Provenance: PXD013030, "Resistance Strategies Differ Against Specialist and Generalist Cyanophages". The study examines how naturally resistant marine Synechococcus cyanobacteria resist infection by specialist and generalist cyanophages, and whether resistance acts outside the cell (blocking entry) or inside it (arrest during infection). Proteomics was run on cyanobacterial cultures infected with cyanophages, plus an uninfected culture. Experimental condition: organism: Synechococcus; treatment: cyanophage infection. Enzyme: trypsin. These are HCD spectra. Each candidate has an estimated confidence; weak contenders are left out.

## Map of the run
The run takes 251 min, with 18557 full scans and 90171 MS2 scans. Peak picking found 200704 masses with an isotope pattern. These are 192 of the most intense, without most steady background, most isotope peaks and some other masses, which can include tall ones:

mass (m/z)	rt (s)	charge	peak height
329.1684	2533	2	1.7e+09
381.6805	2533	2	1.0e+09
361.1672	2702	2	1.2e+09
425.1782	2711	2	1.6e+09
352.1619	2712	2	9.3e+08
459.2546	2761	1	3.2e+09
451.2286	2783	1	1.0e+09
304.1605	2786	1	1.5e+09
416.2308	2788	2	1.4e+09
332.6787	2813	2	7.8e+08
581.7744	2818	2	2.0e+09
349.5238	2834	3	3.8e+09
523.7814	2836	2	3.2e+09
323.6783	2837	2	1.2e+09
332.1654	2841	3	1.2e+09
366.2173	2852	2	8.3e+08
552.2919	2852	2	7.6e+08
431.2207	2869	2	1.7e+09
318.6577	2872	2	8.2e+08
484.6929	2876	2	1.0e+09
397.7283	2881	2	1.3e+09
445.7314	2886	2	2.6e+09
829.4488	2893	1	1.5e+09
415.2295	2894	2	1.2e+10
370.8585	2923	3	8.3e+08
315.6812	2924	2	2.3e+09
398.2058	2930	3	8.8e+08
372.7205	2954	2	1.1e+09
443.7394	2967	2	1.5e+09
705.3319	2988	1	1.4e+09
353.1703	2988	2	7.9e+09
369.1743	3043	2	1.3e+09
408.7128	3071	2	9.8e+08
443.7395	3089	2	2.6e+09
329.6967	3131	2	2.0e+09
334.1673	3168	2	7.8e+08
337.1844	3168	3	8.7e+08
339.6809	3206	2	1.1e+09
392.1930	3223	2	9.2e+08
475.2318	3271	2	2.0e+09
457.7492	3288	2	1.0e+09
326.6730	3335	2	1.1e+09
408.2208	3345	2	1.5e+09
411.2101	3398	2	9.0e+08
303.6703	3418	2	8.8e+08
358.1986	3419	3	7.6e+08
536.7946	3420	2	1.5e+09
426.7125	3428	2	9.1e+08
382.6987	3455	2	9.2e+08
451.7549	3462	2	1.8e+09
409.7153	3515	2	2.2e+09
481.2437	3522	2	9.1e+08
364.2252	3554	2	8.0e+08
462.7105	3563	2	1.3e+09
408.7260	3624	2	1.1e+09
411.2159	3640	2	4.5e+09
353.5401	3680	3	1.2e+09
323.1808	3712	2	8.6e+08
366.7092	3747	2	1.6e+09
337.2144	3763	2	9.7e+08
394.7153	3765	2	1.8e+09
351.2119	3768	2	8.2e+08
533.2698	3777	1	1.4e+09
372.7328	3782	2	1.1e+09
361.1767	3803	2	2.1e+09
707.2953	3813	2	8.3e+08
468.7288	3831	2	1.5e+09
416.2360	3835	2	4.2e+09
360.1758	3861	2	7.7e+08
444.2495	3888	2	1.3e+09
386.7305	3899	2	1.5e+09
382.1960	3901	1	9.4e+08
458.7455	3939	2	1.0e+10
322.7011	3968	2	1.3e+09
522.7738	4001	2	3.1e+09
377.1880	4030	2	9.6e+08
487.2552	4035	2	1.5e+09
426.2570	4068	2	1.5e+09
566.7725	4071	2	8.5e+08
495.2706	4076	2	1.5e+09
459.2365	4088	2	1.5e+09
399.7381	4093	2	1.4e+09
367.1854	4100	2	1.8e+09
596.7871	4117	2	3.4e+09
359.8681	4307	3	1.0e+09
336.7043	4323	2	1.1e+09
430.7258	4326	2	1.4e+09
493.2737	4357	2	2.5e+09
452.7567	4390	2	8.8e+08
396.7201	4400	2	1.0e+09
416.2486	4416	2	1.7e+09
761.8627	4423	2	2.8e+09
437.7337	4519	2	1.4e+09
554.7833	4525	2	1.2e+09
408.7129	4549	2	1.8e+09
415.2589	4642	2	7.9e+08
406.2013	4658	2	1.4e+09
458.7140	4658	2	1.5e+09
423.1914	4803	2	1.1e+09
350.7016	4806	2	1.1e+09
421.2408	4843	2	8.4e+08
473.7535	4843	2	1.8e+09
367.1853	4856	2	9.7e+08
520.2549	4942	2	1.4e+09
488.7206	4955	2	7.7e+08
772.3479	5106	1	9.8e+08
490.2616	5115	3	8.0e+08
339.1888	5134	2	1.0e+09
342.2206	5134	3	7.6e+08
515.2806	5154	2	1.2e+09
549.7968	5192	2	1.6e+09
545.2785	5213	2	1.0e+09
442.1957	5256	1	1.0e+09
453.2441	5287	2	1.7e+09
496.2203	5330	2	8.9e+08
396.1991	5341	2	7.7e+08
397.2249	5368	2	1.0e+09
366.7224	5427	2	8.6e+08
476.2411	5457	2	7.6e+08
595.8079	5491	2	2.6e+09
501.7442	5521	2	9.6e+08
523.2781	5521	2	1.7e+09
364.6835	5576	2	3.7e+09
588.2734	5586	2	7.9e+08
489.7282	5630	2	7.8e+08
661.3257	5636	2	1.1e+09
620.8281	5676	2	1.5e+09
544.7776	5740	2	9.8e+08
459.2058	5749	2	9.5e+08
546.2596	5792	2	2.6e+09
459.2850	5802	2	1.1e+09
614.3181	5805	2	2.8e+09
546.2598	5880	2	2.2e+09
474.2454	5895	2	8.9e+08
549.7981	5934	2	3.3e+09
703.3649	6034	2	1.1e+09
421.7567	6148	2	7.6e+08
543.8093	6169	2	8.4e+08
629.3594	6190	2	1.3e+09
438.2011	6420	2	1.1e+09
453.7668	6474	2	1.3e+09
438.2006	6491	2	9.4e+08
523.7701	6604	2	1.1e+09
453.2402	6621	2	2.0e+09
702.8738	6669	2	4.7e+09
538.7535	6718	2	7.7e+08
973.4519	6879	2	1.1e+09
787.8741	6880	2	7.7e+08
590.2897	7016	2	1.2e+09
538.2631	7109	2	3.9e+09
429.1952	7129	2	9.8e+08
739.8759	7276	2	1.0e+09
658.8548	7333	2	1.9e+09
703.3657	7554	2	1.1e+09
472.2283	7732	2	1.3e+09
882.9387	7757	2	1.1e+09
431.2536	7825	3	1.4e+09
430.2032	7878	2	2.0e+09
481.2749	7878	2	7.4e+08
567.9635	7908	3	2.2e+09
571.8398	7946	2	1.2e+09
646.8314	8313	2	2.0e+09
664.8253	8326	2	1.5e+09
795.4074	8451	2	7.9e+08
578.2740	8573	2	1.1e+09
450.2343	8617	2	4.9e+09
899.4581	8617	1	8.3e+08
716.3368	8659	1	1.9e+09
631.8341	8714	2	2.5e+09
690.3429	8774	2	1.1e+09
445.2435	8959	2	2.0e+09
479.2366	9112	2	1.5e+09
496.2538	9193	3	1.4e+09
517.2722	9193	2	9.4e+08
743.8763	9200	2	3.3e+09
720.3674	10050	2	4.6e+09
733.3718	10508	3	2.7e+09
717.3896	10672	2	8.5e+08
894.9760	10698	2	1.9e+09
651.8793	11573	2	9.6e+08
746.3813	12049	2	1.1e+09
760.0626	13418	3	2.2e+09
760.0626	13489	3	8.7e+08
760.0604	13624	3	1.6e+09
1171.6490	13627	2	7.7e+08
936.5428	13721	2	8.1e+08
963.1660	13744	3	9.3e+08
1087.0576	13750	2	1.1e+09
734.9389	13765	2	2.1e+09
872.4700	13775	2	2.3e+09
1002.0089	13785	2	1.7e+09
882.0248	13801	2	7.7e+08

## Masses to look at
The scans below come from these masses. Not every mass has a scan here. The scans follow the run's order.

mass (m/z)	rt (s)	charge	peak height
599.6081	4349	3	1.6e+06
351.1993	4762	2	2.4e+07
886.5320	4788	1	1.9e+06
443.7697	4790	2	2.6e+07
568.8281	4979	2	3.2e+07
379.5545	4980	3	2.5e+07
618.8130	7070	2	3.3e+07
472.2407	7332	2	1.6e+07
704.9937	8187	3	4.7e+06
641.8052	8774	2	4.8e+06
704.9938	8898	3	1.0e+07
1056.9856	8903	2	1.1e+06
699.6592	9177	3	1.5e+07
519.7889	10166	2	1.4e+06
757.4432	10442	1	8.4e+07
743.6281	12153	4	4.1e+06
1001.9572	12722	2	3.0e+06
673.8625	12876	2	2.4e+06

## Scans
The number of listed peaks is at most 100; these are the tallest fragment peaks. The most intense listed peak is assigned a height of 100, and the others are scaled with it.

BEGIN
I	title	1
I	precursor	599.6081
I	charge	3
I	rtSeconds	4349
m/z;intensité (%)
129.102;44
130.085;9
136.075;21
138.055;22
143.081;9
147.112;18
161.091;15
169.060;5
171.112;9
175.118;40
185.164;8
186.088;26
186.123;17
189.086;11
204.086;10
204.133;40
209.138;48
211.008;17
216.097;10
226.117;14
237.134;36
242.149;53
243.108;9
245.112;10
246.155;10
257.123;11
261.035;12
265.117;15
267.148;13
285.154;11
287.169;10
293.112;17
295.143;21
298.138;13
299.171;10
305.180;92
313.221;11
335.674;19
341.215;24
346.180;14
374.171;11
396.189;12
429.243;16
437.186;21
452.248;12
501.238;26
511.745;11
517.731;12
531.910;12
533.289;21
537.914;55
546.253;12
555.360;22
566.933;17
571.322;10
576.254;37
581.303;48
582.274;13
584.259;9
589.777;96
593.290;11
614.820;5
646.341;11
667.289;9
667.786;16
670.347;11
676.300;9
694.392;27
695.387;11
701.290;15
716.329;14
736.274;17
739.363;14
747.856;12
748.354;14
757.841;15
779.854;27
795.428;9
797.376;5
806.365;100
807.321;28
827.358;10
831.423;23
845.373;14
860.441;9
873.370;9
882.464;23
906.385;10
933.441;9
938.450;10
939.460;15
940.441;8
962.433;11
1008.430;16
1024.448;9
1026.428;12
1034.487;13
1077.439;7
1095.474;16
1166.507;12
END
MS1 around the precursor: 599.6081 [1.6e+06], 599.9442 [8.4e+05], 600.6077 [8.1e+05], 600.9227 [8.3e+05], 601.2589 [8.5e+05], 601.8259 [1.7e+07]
Likeliest peptide: no reliable match

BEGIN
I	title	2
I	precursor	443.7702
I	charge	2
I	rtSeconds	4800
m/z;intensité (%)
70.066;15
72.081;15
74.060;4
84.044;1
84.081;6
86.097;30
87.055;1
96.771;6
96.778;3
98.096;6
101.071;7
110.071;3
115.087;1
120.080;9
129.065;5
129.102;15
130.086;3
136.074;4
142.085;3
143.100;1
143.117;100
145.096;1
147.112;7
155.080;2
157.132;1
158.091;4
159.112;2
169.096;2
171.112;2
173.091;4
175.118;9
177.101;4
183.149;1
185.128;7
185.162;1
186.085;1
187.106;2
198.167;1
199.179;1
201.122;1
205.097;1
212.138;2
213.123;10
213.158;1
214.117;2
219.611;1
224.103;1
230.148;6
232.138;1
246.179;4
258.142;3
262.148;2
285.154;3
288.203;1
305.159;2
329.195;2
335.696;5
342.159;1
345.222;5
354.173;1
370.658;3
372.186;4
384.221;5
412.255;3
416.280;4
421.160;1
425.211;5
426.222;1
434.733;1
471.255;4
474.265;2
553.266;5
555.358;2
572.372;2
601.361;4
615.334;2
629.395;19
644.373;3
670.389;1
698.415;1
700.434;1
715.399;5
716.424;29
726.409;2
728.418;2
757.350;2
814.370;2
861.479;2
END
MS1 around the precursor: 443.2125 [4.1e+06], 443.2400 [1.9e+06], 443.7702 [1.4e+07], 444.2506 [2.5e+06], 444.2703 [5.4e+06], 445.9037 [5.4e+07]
Likeliest peptide: [Carbamidomethyl]-LSGGVAVVK (confidence 90%)
Marked peaks:
| m/z | ion |
|---|---|
| 72.081 | V immonium |
| 84.081 | K-NH3 immonium |
| 86.097 | L/I immonium |
| 129.102 | y(1)-H2O |
| 130.086 | y(1)-NH3 |
| 143.117 | a(1) |
| 147.112 | y(1) |
| 171.112 | b(1) |
| 214.117 | internal GGV |
| 230.148 | a(2) |
| 246.179 | y(2) |
| 258.142 | b(2) |
| 285.154 | internal GGVA |
| 354.173 | b(4)-H2O |
| 372.186 | b(4) |
| 416.280 | y(4) |
| 471.255 | b(5) |
| 572.372 | y(6) |
| 629.395 | y(7) |
| 698.415 | y(8)-H2O |
| 716.424 | y(8) |

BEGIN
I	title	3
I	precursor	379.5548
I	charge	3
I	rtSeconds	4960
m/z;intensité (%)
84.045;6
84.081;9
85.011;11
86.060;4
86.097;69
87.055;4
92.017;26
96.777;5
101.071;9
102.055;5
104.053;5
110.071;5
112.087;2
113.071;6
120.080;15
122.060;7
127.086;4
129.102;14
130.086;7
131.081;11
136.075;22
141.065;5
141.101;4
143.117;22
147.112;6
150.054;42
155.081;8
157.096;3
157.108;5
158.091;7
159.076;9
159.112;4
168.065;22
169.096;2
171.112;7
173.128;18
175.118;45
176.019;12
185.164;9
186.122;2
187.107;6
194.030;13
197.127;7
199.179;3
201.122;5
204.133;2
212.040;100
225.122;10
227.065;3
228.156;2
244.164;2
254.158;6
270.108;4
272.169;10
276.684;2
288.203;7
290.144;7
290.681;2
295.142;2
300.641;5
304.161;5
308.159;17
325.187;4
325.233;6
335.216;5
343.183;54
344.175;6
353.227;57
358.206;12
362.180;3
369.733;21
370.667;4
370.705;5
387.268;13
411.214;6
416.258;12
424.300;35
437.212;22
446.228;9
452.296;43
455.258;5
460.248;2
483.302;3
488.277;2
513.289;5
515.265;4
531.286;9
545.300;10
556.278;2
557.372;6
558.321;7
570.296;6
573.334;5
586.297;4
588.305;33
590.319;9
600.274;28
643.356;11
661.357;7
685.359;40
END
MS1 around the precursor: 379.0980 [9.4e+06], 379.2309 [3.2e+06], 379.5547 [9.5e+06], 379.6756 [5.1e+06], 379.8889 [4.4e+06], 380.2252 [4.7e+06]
Likeliest peptide: RPVVPGDQLR (confidence 99%)
Marked peaks:
| m/z | ion |
|---|---|
| 84.045 | Q-NH3 immonium |
| 86.097 | L/I immonium |
| 101.071 | Q immonium |
| 112.087 | R-NH3 immonium |
| 157.108 | y(1)-H2O |
| 158.091 | y(1)-NH3 |
| 175.118 | y(1) |
| 254.158 | b(2) |
| 270.108 | internal PGD |
| 288.203 | y(2) |
| 325.233 | a(3) |
| 335.216 | b(3)-H2O |
| 343.183 | y(6)^2 |
| 353.227 | b(3) |
| 416.258 | y(3) |
| 424.300 | a(4) |
| 452.296 | b(4) |
| 531.286 | y(4) |
| 570.296 | y(5)-H2O |
| 588.305 | y(5) |
| 685.359 | y(6) |

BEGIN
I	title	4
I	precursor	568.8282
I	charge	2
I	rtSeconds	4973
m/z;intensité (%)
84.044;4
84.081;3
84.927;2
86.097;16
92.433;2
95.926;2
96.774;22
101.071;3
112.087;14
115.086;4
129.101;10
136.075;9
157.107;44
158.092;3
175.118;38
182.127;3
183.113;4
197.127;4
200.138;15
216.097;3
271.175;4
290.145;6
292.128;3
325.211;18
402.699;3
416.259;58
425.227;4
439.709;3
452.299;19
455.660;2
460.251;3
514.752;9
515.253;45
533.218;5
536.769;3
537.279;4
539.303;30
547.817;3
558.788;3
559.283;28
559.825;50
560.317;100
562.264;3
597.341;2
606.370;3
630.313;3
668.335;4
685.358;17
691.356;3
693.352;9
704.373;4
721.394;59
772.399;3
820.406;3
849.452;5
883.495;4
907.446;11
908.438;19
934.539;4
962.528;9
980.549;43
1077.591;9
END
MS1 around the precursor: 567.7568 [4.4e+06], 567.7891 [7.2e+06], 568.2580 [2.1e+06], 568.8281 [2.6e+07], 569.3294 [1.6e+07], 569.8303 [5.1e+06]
Same neutral mass as scan 3, in a different charge state and at about the same time. Recurring here: scan 3's b(4), y(1), y(3) and y(6).
Likeliest peptide: RPVVPGDQLR (confidence 99%)
Marked peaks:
| m/z | ion |
|---|---|
| 84.044 | Q-NH3 immonium |
| 86.097 | L/I immonium |
| 101.071 | Q immonium |
| 112.087 | R-NH3 immonium |
| 157.107 | y(1)-H2O |
| 158.092 | y(1)-NH3 |
| 175.118 | y(1) |
| 197.127 | internal PV |
| 271.175 | y(2)-NH3 |
| 416.259 | y(3) |
| 425.227 | b(8)^2 |
| 452.299 | b(4) |
| 559.825 | parent-H2O^2 |
| 560.317 | parent-NH3^2 |
| 606.370 | b(6) |
| 668.335 | y(6)-NH3 |
| 685.358 | y(6) |
| 704.373 | b(7)-NH3 |
| 721.394 | b(7) |
| 849.452 | b(8) |
| 883.495 | y(8) |
| 934.539 | a(9) |
| 962.528 | b(9) |
| 980.549 | y(9) |

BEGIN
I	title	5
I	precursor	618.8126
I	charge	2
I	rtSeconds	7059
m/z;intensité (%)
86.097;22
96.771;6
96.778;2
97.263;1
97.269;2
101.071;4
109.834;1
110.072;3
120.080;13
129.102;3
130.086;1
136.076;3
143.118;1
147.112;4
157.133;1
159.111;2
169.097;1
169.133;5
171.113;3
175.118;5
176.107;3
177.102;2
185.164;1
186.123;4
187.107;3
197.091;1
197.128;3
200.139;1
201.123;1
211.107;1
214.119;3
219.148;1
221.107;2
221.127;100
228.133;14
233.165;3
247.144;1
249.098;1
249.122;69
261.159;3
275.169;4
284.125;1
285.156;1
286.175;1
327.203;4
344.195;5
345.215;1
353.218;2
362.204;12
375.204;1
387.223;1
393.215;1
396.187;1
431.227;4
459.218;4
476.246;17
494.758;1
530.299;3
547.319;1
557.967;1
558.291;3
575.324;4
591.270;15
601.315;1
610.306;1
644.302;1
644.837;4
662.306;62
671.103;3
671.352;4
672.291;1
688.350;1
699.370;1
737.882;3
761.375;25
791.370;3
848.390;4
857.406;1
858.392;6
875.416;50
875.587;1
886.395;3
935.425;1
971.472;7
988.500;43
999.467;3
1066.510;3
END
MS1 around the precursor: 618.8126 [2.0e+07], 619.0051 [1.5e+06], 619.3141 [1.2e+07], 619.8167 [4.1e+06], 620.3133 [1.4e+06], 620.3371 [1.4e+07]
Likeliest peptide: TFLNVADNSGAK (confidence 99%)
Marked peaks:
| m/z | ion |
|---|---|
| 86.097 | L/I immonium |
| 120.080 | F immonium |
| 129.102 | y(1)-H2O |
| 130.086 | y(1)-NH3 |
| 143.118 | internal VA-CO |
| 147.112 | y(1) |
| 171.113 | internal VA |
| 186.123 | internal NV-CO |
| 200.139 | y(2)-H2O |
| 201.123 | y(2)-NH3 |
| 214.119 | internal NV |
| 221.127 | a(2) |
| 228.133 | internal LN |
| 233.165 | internal FL-CO |
| 249.122 | b(2) |
| 261.159 | internal FL |
| 275.169 | y(3) |
| 285.156 | internal NVA |
| 327.203 | internal LNV |
| 344.195 | b(3)-H2O |
| 362.204 | b(3) |
| 459.218 | b(4)-NH3 |
| 476.246 | b(4) |
| 494.758 | y(10)^2 |
| 547.319 | a(5) |
| 558.291 | b(5)-NH3 |
| 575.324 | b(5) |
| 591.270 | y(6) |
| 610.306 | parent-NH3^2 |
| 644.302 | y(7)-H2O |
| 662.306 | y(7) |
| 761.375 | b(7) |
| 857.406 | b(8)-H2O |
| 858.392 | b(8)-NH3 |
| 875.416 | b(8) |
| 971.472 | y(10)-NH3 |
| 988.500 | y(10) |

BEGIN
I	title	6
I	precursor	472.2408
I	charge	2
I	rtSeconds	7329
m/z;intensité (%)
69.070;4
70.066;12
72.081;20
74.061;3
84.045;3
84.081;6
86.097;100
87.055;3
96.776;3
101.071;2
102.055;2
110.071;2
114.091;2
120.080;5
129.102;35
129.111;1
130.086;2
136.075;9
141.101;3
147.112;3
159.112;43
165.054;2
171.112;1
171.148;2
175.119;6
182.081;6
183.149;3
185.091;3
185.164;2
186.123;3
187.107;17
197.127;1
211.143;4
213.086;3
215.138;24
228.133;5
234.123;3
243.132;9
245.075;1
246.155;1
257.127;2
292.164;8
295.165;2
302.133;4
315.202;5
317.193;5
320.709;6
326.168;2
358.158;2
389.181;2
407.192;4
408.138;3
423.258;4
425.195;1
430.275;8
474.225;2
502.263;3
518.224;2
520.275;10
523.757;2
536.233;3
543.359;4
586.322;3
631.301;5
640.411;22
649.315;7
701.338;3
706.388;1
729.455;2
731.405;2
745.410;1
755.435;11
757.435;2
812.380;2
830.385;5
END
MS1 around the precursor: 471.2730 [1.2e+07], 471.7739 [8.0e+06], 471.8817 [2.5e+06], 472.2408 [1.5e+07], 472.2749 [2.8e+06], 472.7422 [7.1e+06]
Likeliest peptide: IEDYKIY (confidence 85%)
Marked peaks:
| m/z | ion |
|---|---|
| 84.045 | E-H2O immonium |
| 84.081 | K-NH3 immonium |
| 86.097 | L/I immonium |
| 102.055 | E immonium |
| 136.075 | Y immonium |
| 182.081 | y(1) |
| 215.138 | a(2) |
| 243.132 | b(2) |
| 295.165 | y(2) |
| 358.158 | b(3) |
| 407.192 | y(6)-NH3^2 |
| 408.138 | internal EDY |
| 423.258 | y(3) |
| 520.275 | internal DYKI |
| 536.233 | internal EDYK |
| 586.322 | y(4) |
| 631.301 | b(5)-H2O |
| 649.315 | b(5) |
| 701.338 | y(5) |
| 812.380 | y(6)-H2O |
| 830.385 | y(6) |

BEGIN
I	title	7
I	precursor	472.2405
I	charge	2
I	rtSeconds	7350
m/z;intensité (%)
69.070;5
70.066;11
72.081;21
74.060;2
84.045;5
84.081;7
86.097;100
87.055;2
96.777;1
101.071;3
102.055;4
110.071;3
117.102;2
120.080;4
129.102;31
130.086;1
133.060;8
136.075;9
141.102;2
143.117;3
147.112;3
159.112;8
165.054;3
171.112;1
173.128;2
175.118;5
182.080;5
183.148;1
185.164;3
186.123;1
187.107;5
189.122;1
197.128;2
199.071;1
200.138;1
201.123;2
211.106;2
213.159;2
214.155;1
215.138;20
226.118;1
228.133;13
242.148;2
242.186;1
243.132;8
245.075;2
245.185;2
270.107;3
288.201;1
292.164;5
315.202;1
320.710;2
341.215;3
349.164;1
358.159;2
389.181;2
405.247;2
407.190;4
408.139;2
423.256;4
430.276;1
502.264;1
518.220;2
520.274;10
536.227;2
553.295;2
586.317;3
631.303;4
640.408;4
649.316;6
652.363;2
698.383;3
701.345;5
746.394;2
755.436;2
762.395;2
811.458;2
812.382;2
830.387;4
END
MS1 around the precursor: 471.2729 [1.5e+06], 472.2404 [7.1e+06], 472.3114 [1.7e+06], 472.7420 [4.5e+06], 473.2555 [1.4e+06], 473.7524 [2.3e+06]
Same precursor as scan 6 and at about the same time. The peaks in common include scan 6's b(2), b(3), b(5), y(1), y(3), y(4), y(5) and y(6).
Likeliest peptide: IEDYKIY (confidence 85%)
Marked peaks:
| m/z | ion |
|---|---|
| 84.045 | E-H2O immonium |
| 84.081 | K-NH3 immonium |
| 86.097 | L/I immonium |
| 102.055 | E immonium |
| 136.075 | Y immonium |
| 182.080 | y(1) |
| 215.138 | a(2) |
| 242.186 | internal KI |
| 243.132 | b(2) |
| 245.075 | internal ED |
| 292.164 | internal YK |
| 358.159 | b(3) |
| 405.247 | y(3)-H2O |
| 407.190 | y(6)-NH3^2 |
| 408.139 | internal EDY |
| 423.256 | y(3) |
| 520.274 | internal DYKI |
| 536.227 | internal EDYK |
| 586.317 | y(4) |
| 631.303 | b(5)-H2O |
| 649.316 | b(5) |
| 701.345 | y(5) |
| 762.395 | b(6) |
| 812.382 | y(6)-H2O |
| 830.387 | y(6) |

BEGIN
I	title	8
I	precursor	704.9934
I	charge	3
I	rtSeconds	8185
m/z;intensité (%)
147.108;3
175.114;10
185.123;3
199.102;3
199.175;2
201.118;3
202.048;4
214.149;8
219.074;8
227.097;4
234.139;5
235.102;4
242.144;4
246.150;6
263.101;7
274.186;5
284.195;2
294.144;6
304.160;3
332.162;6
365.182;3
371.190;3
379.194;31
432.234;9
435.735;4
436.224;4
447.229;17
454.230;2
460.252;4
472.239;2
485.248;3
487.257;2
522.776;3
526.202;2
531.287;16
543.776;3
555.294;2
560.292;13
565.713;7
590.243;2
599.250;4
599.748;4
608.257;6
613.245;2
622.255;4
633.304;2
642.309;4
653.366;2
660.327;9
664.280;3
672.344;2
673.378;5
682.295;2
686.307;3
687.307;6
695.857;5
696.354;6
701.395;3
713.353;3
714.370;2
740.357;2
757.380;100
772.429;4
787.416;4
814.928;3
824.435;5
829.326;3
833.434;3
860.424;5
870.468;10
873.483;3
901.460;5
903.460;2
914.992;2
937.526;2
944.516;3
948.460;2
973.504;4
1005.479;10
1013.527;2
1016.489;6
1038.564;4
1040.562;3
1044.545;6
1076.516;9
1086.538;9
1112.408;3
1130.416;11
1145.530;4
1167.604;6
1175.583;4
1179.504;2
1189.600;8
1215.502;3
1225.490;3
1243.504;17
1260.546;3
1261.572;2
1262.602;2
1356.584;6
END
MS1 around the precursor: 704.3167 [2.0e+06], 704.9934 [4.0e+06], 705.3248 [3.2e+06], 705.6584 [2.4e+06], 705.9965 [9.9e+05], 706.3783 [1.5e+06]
Likeliest peptide: EMHQGVM[Oxidation]EDGLLPEAGEVR (confidence 99%)
Marked peaks:
| m/z | ion |
|---|---|
| 274.186 | y(2) |
| 284.195 | internal GLL |
| 379.194 | y(7)^2 |
| 435.735 | y(8)^2 |
| 460.252 | y(4) |
| 526.202 | b(4) |
| 531.287 | y(5) |
| 565.713 | b(10)^2 |
| 613.245 | b(11)-H2O^2 |
| 622.255 | b(11)^2 |
| 660.327 | y(6) |
| 664.280 | b(6)-H2O |
| 682.295 | b(6) |
| 740.357 | y(7)-NH3 |
| 757.380 | y(7) |
| 829.326 | b(7) |
| 870.468 | y(8) |
| 1040.562 | y(10) |
| 1112.408 | b(10)-H2O |
| 1130.416 | b(10) |
| 1179.504 | b(11)-CH4SO |
| 1215.502 | a(11) |
| 1225.490 | b(11)-H2O |
| 1243.504 | b(11) |
| 1356.584 | b(12) |
Apparently also in the isolation window: FDEDNNIQWAR/2 at m/z 704.32, with b(2) 263.101, y(3) 432.234, y(4) 560.292, y(5) 673.378, y(6) 787.416, y(7) 901.460, y(8) 1016.489, y(9) 1145.530

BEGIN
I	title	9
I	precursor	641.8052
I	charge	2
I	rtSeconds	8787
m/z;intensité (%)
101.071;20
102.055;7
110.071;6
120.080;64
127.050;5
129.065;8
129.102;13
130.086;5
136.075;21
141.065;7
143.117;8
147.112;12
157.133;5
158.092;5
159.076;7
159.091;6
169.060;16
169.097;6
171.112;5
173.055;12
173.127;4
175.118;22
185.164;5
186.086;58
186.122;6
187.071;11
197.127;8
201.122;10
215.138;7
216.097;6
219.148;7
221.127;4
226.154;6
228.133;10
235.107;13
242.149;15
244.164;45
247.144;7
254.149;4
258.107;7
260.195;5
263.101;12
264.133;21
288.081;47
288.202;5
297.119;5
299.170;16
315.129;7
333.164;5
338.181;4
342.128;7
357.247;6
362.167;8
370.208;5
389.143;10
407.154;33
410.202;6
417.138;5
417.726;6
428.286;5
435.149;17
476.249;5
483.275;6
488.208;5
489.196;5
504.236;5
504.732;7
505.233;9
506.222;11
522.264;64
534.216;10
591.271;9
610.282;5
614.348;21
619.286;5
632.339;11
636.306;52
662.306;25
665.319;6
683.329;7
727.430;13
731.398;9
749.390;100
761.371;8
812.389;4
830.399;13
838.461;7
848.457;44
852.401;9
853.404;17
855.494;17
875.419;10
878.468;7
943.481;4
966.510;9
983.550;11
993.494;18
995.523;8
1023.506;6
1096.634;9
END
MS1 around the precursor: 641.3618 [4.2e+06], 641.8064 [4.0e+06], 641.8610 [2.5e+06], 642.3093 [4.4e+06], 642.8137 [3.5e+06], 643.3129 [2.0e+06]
Likeliest peptide: GDDFVLNPSYR (confidence 99%)
Marked peaks:
| m/z | ion |
|---|---|
| 120.080 | F immonium |
| 136.075 | Y immonium |
| 158.092 | y(1)-NH3 |
| 173.055 | b(2) |
| 175.118 | y(1) |
| 288.081 | b(3) |
| 338.181 | y(2) |
| 362.167 | internal DFV |
| 407.154 | a(4) |
| 417.138 | b(4)-H2O |
| 435.149 | b(4) |
| 505.233 | y(4)-NH3 |
| 506.222 | a(5) |
| 522.264 | y(4) |
| 534.216 | b(5) |
| 619.286 | y(5)-NH3 |
| 636.306 | y(5) |
| 749.390 | y(6) |
| 848.457 | y(7) |
| 995.523 | y(8) |

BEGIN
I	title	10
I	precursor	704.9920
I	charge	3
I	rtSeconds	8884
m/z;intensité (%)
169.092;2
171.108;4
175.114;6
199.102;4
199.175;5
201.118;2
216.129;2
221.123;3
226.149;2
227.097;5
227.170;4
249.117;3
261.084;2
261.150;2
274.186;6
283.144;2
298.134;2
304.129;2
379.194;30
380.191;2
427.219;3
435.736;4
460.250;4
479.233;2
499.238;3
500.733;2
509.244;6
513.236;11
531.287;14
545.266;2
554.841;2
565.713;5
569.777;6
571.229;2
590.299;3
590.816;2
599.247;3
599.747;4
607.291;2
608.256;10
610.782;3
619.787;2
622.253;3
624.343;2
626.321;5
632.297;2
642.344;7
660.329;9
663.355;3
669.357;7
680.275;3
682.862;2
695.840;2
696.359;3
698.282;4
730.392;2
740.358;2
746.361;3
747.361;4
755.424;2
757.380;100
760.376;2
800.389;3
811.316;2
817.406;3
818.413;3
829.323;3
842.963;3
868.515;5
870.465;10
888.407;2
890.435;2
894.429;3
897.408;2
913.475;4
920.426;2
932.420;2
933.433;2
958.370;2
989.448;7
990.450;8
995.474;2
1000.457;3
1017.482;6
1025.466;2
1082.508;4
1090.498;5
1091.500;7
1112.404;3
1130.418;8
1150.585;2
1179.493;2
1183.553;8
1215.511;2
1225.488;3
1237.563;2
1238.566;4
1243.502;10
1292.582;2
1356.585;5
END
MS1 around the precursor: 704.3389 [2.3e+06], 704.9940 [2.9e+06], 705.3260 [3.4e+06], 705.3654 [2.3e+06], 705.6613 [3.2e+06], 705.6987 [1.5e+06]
The same precursor as scan 8, but 12 min later. A modification may sit on another residue here, which would move the fragments between the two sites. Recurring here: that scan's y(2), y(4), y(5), y(6), y(7), y(7)^2, y(8) and y(8)^2.
Likeliest peptide: EM[Oxidation]HQGVMEDGLLPEAGEVR (confidence 95%)
Marked peaks:
| m/z | ion |
|---|---|
| 274.186 | y(2) |
| 379.194 | y(7)^2 |
| 427.219 | y(8)-NH3^2 |
| 435.736 | y(8)^2 |
| 460.250 | y(4) |
| 531.287 | y(5) |
| 565.713 | b(10)^2 |
| 622.253 | b(11)^2 |
| 660.329 | y(6) |
| 680.275 | b(6)-H2O |
| 698.282 | b(6) |
| 740.358 | y(7)-NH3 |
| 757.380 | y(7) |
| 811.316 | b(7)-H2O |
| 829.323 | b(7) |
| 870.465 | y(8) |
| 958.370 | b(8) |
| 1112.404 | b(10)-H2O |
| 1130.418 | b(10) |
| 1215.511 | a(11) |
| 1225.488 | b(11)-H2O |
| 1243.502 | b(11) |
| 1292.582 | b(12)-CH4SO |
| 1356.585 | b(12) |

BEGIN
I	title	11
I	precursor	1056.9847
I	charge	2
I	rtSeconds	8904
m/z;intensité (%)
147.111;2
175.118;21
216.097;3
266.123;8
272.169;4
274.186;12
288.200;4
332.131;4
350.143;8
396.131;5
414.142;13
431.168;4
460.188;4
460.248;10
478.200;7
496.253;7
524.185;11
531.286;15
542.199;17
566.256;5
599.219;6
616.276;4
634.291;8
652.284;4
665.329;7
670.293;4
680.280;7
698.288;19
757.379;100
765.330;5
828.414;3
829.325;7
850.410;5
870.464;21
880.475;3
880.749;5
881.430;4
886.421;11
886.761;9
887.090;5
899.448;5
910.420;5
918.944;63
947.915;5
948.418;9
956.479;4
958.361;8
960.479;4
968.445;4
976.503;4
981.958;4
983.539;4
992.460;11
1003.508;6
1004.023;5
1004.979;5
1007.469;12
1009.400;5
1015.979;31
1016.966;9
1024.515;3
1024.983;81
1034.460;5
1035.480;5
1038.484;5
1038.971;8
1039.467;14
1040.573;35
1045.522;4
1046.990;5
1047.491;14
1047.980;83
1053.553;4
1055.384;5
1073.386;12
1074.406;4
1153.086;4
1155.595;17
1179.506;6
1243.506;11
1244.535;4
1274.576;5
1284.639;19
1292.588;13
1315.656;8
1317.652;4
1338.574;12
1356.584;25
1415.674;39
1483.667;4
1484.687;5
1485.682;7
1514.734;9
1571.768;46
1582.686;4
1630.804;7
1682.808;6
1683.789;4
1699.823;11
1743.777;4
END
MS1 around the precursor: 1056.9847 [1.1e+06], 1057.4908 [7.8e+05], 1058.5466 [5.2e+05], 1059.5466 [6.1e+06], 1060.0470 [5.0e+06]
The same neutral mass as scan 10, at another charge and at about the same time. The peaks in common include that scan's b(8), b(11), b(12), y(2), y(4), y(5), y(7) and y(8).
Likeliest peptide: EM[Oxidation]HQGVMEDGLLPEAGEVR (confidence 99%)
Marked peaks:
| m/z | ion |
|---|---|
| 175.118 | y(1) |
| 266.123 | internal HQ |
| 274.186 | y(2) |
| 350.143 | b(3)-CH4SO |
| 396.131 | b(3)-H2O |
| 414.142 | b(3) |
| 460.248 | y(4) |
| 478.200 | b(4)-CH4SO |
| 524.185 | b(4)-H2O |
| 531.286 | y(5) |
| 542.199 | b(4) |
| 599.219 | b(5) |
| 634.291 | b(6)-CH4SO |
| 670.293 | a(6) |
| 680.280 | b(6)-H2O |
| 698.288 | b(6) |
| 757.379 | y(7) |
| 765.330 | b(7)-CH4SO |
| 829.325 | b(7) |
| 850.410 | y(16)^2 |
| 870.464 | y(8) |
| 910.420 | y(17)-NH3^2 |
| 918.944 | y(17)^2 |
| 958.361 | b(8) |
| 983.539 | y(9) |
| 992.460 | y(18)^2 |
| 1009.400 | b(9)-CH4SO |
| 1024.983 | parent-CH4SO^2 |
| 1040.573 | y(10) |
| 1047.980 | parent-H2O^2 |
| 1055.384 | b(9)-H2O |
| 1073.386 | b(9) |
| 1155.595 | y(11) |
| 1179.506 | b(11)-CH4SO |
| 1243.506 | b(11) |
| 1284.639 | y(12) |
| 1292.588 | b(12)-CH4SO |
| 1338.574 | b(12)-H2O |
| 1356.584 | b(12) |
| 1415.674 | y(13) |
| 1514.734 | y(14) |
| 1571.768 | y(15) |
| 1582.686 | b(14) |
| 1682.808 | y(16)-NH3 |
| 1699.823 | y(16) |

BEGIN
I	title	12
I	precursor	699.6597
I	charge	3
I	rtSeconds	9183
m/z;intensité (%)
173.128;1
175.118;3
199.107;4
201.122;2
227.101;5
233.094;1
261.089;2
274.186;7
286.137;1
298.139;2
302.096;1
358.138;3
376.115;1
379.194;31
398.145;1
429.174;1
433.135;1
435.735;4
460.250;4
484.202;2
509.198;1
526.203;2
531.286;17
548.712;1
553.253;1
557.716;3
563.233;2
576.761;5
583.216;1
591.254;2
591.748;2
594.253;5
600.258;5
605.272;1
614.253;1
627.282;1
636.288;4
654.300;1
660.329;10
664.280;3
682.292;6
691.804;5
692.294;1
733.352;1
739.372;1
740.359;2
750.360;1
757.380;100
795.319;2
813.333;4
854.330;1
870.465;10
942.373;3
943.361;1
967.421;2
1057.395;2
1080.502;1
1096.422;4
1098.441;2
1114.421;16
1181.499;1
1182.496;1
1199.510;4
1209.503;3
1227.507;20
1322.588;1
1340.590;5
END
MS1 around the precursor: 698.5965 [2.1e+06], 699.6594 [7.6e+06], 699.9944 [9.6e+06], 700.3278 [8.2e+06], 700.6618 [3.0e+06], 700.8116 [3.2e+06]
Against scan 10, this peptide measures about 16.00 Da lighter. Shared peaks include scan 10's y(2), y(4), y(5), y(6), y(7), y(7)^2, y(8) and y(8)^2. Shifted by that mass, divided by the ion's charge: scan 10's b(6) to 682.292, b(7) to 813.333, b(8) to 942.373, b(10) to 1114.421, b(10)^2 to 557.716.
Likeliest peptide: EMHQGVMEDGLLPEAGEVR (confidence 99%)
Marked peaks:
| m/z | ion |
|---|---|
| 175.118 | y(1) |
| 199.107 | internal PE-CO |
| 227.101 | internal PE |
| 233.094 | a(2) |
| 261.089 | b(2) |
| 274.186 | y(2) |
| 286.137 | internal DGL |
| 298.139 | internal PEA |
| 302.096 | internal EDG |
| 376.115 | internal MED |
| 379.194 | y(7)^2 |
| 398.145 | b(3) |
| 433.135 | internal MEDG |
| 435.735 | y(8)^2 |
| 460.250 | y(4) |
| 484.202 | internal PEAGE |
| 526.203 | b(4) |
| 531.286 | y(5) |
| 548.712 | b(10)-H2O^2 |
| 557.716 | b(10)^2 |
| 614.253 | b(11)^2 |
| 654.300 | a(6) |
| 660.329 | y(6) |
| 664.280 | b(6)-H2O |
| 682.292 | b(6) |
| 739.372 | y(7)-H2O |
| 740.359 | y(7)-NH3 |
| 757.380 | y(7) |
| 795.319 | b(7)-H2O |
| 813.333 | b(7) |
| 870.465 | y(8) |
| 942.373 | b(8) |
| 1057.395 | b(9) |
| 1096.422 | b(10)-H2O |
| 1114.421 | b(10) |
| 1199.510 | a(11) |
| 1209.503 | b(11)-H2O |
| 1227.507 | b(11) |
| 1322.588 | b(12)-H2O |
| 1340.590 | b(12) |

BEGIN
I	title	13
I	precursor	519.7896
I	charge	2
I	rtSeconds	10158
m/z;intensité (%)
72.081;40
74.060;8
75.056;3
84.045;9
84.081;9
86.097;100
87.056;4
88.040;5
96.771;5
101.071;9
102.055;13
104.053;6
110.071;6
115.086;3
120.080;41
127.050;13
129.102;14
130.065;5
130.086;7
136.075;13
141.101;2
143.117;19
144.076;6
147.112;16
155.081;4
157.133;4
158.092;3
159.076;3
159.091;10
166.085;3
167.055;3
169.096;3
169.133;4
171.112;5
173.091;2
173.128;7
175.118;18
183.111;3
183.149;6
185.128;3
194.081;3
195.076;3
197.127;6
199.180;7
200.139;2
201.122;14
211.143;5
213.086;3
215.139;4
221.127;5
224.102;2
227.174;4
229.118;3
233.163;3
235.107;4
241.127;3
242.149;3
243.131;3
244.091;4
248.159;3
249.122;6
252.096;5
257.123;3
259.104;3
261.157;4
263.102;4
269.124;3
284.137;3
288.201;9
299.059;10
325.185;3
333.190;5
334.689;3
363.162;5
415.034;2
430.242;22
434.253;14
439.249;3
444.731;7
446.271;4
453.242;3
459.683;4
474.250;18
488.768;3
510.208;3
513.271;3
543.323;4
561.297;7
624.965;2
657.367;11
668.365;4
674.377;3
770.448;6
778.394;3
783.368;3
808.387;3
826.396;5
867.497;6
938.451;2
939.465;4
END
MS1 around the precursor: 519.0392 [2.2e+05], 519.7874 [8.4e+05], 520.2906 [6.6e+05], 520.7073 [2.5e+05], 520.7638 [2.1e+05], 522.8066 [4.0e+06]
Likeliest peptide: [Carbamidomethyl]-NPLNLPWK (confidence 85%)
Marked peaks:
| m/z | ion |
|---|---|
| 84.081 | K-NH3 immonium |
| 86.097 | L/I immonium |
| 87.056 | N immonium |
| 129.102 | y(1)-H2O |
| 130.086 | y(1)-NH3 |
| 144.076 | a(1) |
| 147.112 | y(1) |
| 159.091 | W immonium |
| 241.127 | a(2) |
| 252.096 | b(2)-NH3 |
| 269.124 | b(2) |
| 325.185 | internal PLN |
| 333.190 | y(2) |
| 430.242 | y(3) |
| 434.253 | y(7)^2 |
| 543.323 | y(4) |
| 657.367 | y(5) |
| 770.448 | y(6) |
| 867.497 | y(7) |

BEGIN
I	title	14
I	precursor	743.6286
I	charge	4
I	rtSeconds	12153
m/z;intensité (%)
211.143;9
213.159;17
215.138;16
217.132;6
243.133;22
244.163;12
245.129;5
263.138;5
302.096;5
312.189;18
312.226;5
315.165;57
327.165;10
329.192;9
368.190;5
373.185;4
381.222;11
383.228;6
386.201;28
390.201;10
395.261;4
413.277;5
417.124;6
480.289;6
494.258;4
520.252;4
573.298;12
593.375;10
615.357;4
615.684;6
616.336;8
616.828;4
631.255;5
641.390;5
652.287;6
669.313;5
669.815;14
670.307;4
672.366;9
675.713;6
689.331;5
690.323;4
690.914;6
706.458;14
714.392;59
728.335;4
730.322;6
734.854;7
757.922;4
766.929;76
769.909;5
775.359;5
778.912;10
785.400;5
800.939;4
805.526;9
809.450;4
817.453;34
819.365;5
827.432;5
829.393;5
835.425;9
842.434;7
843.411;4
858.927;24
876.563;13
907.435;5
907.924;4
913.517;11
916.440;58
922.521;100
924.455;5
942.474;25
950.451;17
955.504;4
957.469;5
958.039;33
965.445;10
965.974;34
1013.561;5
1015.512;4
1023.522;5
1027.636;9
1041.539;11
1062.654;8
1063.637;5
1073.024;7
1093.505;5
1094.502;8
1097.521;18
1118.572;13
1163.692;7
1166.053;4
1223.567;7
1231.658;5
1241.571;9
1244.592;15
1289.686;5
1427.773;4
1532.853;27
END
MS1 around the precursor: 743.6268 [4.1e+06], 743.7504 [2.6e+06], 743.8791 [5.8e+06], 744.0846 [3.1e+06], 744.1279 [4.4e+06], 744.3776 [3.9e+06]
Likeliest peptide: LVVTLDGEDVVDC[Carbamidomethyl]EPVIGYLHR[Methyl]GME[Methyl]K (confidence 75%)
Marked peaks:
| m/z | ion |
|---|---|
| 213.159 | b(2) |
| 302.096 | internal DGE |
| 312.226 | b(3) |
| 395.261 | b(4)-H2O |
| 413.277 | b(4) |
| 417.124 | internal DGED |
| 616.336 | y(10)^2 |
| 641.390 | b(6) |
| 714.392 | y(12)^2 |
| 769.909 | y(13)-H2O^2 |
| 778.912 | y(13)^2 |
| 785.400 | y(6) |
| 858.927 | y(14)^2 |
| 907.435 | y(15)-H2O^2 |
| 907.924 | y(15)-NH3^2 |
| 916.440 | y(15)^2 |
| 924.455 | b(9)-H2O |
| 942.474 | b(9) |
| 957.469 | y(16)-NH3^2 |
| 965.974 | y(16)^2 |
| 1015.512 | y(17)^2 |
| 1023.522 | b(10)-H2O |
| 1041.539 | b(10) |
| 1073.024 | y(18)^2 |
| 1118.572 | y(9) |
| 1166.053 | y(20)^2 |
| 1223.567 | y(21)^2 |
| 1231.658 | y(10) |
| 1427.773 | y(12) |

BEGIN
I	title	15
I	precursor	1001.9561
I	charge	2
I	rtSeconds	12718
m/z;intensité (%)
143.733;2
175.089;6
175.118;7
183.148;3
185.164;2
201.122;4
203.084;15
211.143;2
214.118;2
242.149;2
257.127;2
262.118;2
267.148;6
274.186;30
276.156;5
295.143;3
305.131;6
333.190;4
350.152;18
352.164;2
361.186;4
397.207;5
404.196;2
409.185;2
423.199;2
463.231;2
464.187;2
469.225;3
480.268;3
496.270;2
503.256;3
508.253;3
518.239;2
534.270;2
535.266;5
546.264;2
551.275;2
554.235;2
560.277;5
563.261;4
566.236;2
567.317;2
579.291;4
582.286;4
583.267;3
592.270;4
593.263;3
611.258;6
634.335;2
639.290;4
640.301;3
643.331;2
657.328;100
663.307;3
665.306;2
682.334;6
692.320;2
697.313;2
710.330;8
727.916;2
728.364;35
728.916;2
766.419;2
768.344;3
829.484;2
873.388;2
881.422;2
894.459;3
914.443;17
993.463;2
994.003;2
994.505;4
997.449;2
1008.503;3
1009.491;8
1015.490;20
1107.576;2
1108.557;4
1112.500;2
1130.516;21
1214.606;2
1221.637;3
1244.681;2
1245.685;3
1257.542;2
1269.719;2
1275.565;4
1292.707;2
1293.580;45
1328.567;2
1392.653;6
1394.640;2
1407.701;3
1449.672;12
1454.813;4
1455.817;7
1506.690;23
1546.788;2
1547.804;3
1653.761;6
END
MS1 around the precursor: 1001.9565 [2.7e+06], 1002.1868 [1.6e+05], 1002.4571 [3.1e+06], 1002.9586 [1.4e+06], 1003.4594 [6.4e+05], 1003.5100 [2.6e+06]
Likeliest peptide: AMFFGGVYDTWAPGGGDVR (confidence 99%)
Marked peaks:
| m/z | ion |
|---|---|
| 175.089 | a(2) |
| 175.118 | y(1) |
| 203.084 | b(2) |
| 214.118 | internal GGV |
| 262.118 | internal FGG |
| 267.148 | internal FF-CO |
| 274.186 | y(2) |
| 295.143 | internal FF |
| 350.152 | b(3) |
| 352.164 | internal FFG |
| 361.186 | internal FGGV |
| 409.185 | internal FFGG |
| 503.256 | y(5) |
| 508.253 | y(10)^2 |
| 554.235 | b(5) |
| 560.277 | y(6) |
| 583.267 | a(6) |
| 611.258 | b(6) |
| 640.301 | y(7)-NH3 |
| 657.328 | y(7) |
| 682.334 | a(7) |
| 692.320 | b(7)-H2O |
| 710.330 | b(7) |
| 728.364 | y(8) |
| 873.388 | b(8) |
| 914.443 | y(9) |
| 1015.490 | y(10) |
| 1112.500 | y(11)-H2O |
| 1130.516 | y(11) |
| 1257.542 | b(11)-H2O |
| 1293.580 | y(12) |
| 1328.567 | b(12)-H2O |
| 1392.653 | y(13) |
| 1449.672 | y(14) |
| 1506.690 | y(15) |
| 1653.761 | y(16) |

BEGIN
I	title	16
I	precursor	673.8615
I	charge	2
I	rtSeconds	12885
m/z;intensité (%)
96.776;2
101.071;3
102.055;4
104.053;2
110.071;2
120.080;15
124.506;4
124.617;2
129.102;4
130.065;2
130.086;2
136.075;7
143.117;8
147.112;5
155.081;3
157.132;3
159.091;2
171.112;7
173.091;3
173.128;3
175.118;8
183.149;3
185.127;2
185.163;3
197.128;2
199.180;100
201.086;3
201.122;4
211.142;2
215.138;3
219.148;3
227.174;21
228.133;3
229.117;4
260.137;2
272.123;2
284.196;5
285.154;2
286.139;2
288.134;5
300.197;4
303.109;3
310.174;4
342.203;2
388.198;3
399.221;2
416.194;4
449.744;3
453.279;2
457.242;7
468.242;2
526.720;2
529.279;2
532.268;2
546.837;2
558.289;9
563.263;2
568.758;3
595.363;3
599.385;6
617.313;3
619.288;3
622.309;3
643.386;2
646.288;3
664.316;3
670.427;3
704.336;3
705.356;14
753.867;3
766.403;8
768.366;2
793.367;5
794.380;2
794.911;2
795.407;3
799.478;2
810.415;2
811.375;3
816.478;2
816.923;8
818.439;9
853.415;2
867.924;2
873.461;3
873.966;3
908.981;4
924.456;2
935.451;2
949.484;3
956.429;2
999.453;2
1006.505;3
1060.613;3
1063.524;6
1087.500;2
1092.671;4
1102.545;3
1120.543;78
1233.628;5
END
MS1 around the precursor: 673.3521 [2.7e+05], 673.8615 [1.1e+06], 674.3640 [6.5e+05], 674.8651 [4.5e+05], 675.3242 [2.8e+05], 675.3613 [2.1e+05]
Likeliest peptide: LIGGGMIFTFYK (confidence 99%)
Marked peaks:
| m/z | ion |
|---|---|
| 104.053 | M immonium |
| 120.080 | F immonium |
| 129.102 | y(1)-H2O |
| 130.086 | y(1)-NH3 |
| 136.075 | Y immonium |
| 143.117 | internal IG-CO |
| 147.112 | y(1) |
| 171.112 | internal IG |
| 199.180 | a(2) |
| 227.174 | b(2) |
| 228.133 | internal IGG |
| 284.196 | b(3) |
| 285.154 | internal IGGG |
| 303.109 | internal GGGM |
| 310.174 | y(2) |
| 457.242 | y(3) |
| 529.279 | b(6) |
| 532.268 | y(9)^2 |
| 558.289 | y(4) |
| 617.313 | y(11)^2 |
| 705.356 | y(5) |
| 818.439 | y(6) |
| 949.484 | y(7) |
| 1006.505 | y(8) |
| 1063.524 | y(9) |
| 1102.545 | y(10)-H2O |
| 1120.543 | y(10) |
| 1233.628 | y(11) |

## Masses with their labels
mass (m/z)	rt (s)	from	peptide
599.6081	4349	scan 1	not assigned
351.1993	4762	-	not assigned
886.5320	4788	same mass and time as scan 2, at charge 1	[Carbamidomethyl]-LSGGVAVVK
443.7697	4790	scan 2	[Carbamidomethyl]-LSGGVAVVK
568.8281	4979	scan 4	RPVVPGDQLR
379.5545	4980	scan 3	RPVVPGDQLR
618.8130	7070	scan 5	TFLNVADNSGAK
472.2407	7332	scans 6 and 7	IEDYKIY
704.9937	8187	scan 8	EMHQGVM[Oxidation]EDGLLPEAGEVR
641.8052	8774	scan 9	GDDFVLNPSYR
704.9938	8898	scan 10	EM[Oxidation]HQGVMEDGLLPEAGEVR
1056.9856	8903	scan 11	EM[Oxidation]HQGVMEDGLLPEAGEVR
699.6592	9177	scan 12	EMHQGVMEDGLLPEAGEVR
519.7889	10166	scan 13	[Carbamidomethyl]-NPLNLPWK
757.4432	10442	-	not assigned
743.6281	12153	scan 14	LVVTLDGEDVVDC[Carbamidomethyl]EPVIGYLHR[Methyl]GME[Methyl]K (uncertain)
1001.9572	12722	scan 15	AMFFGGVYDTWAPGGGDVR
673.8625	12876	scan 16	LIGGGMIFTFYK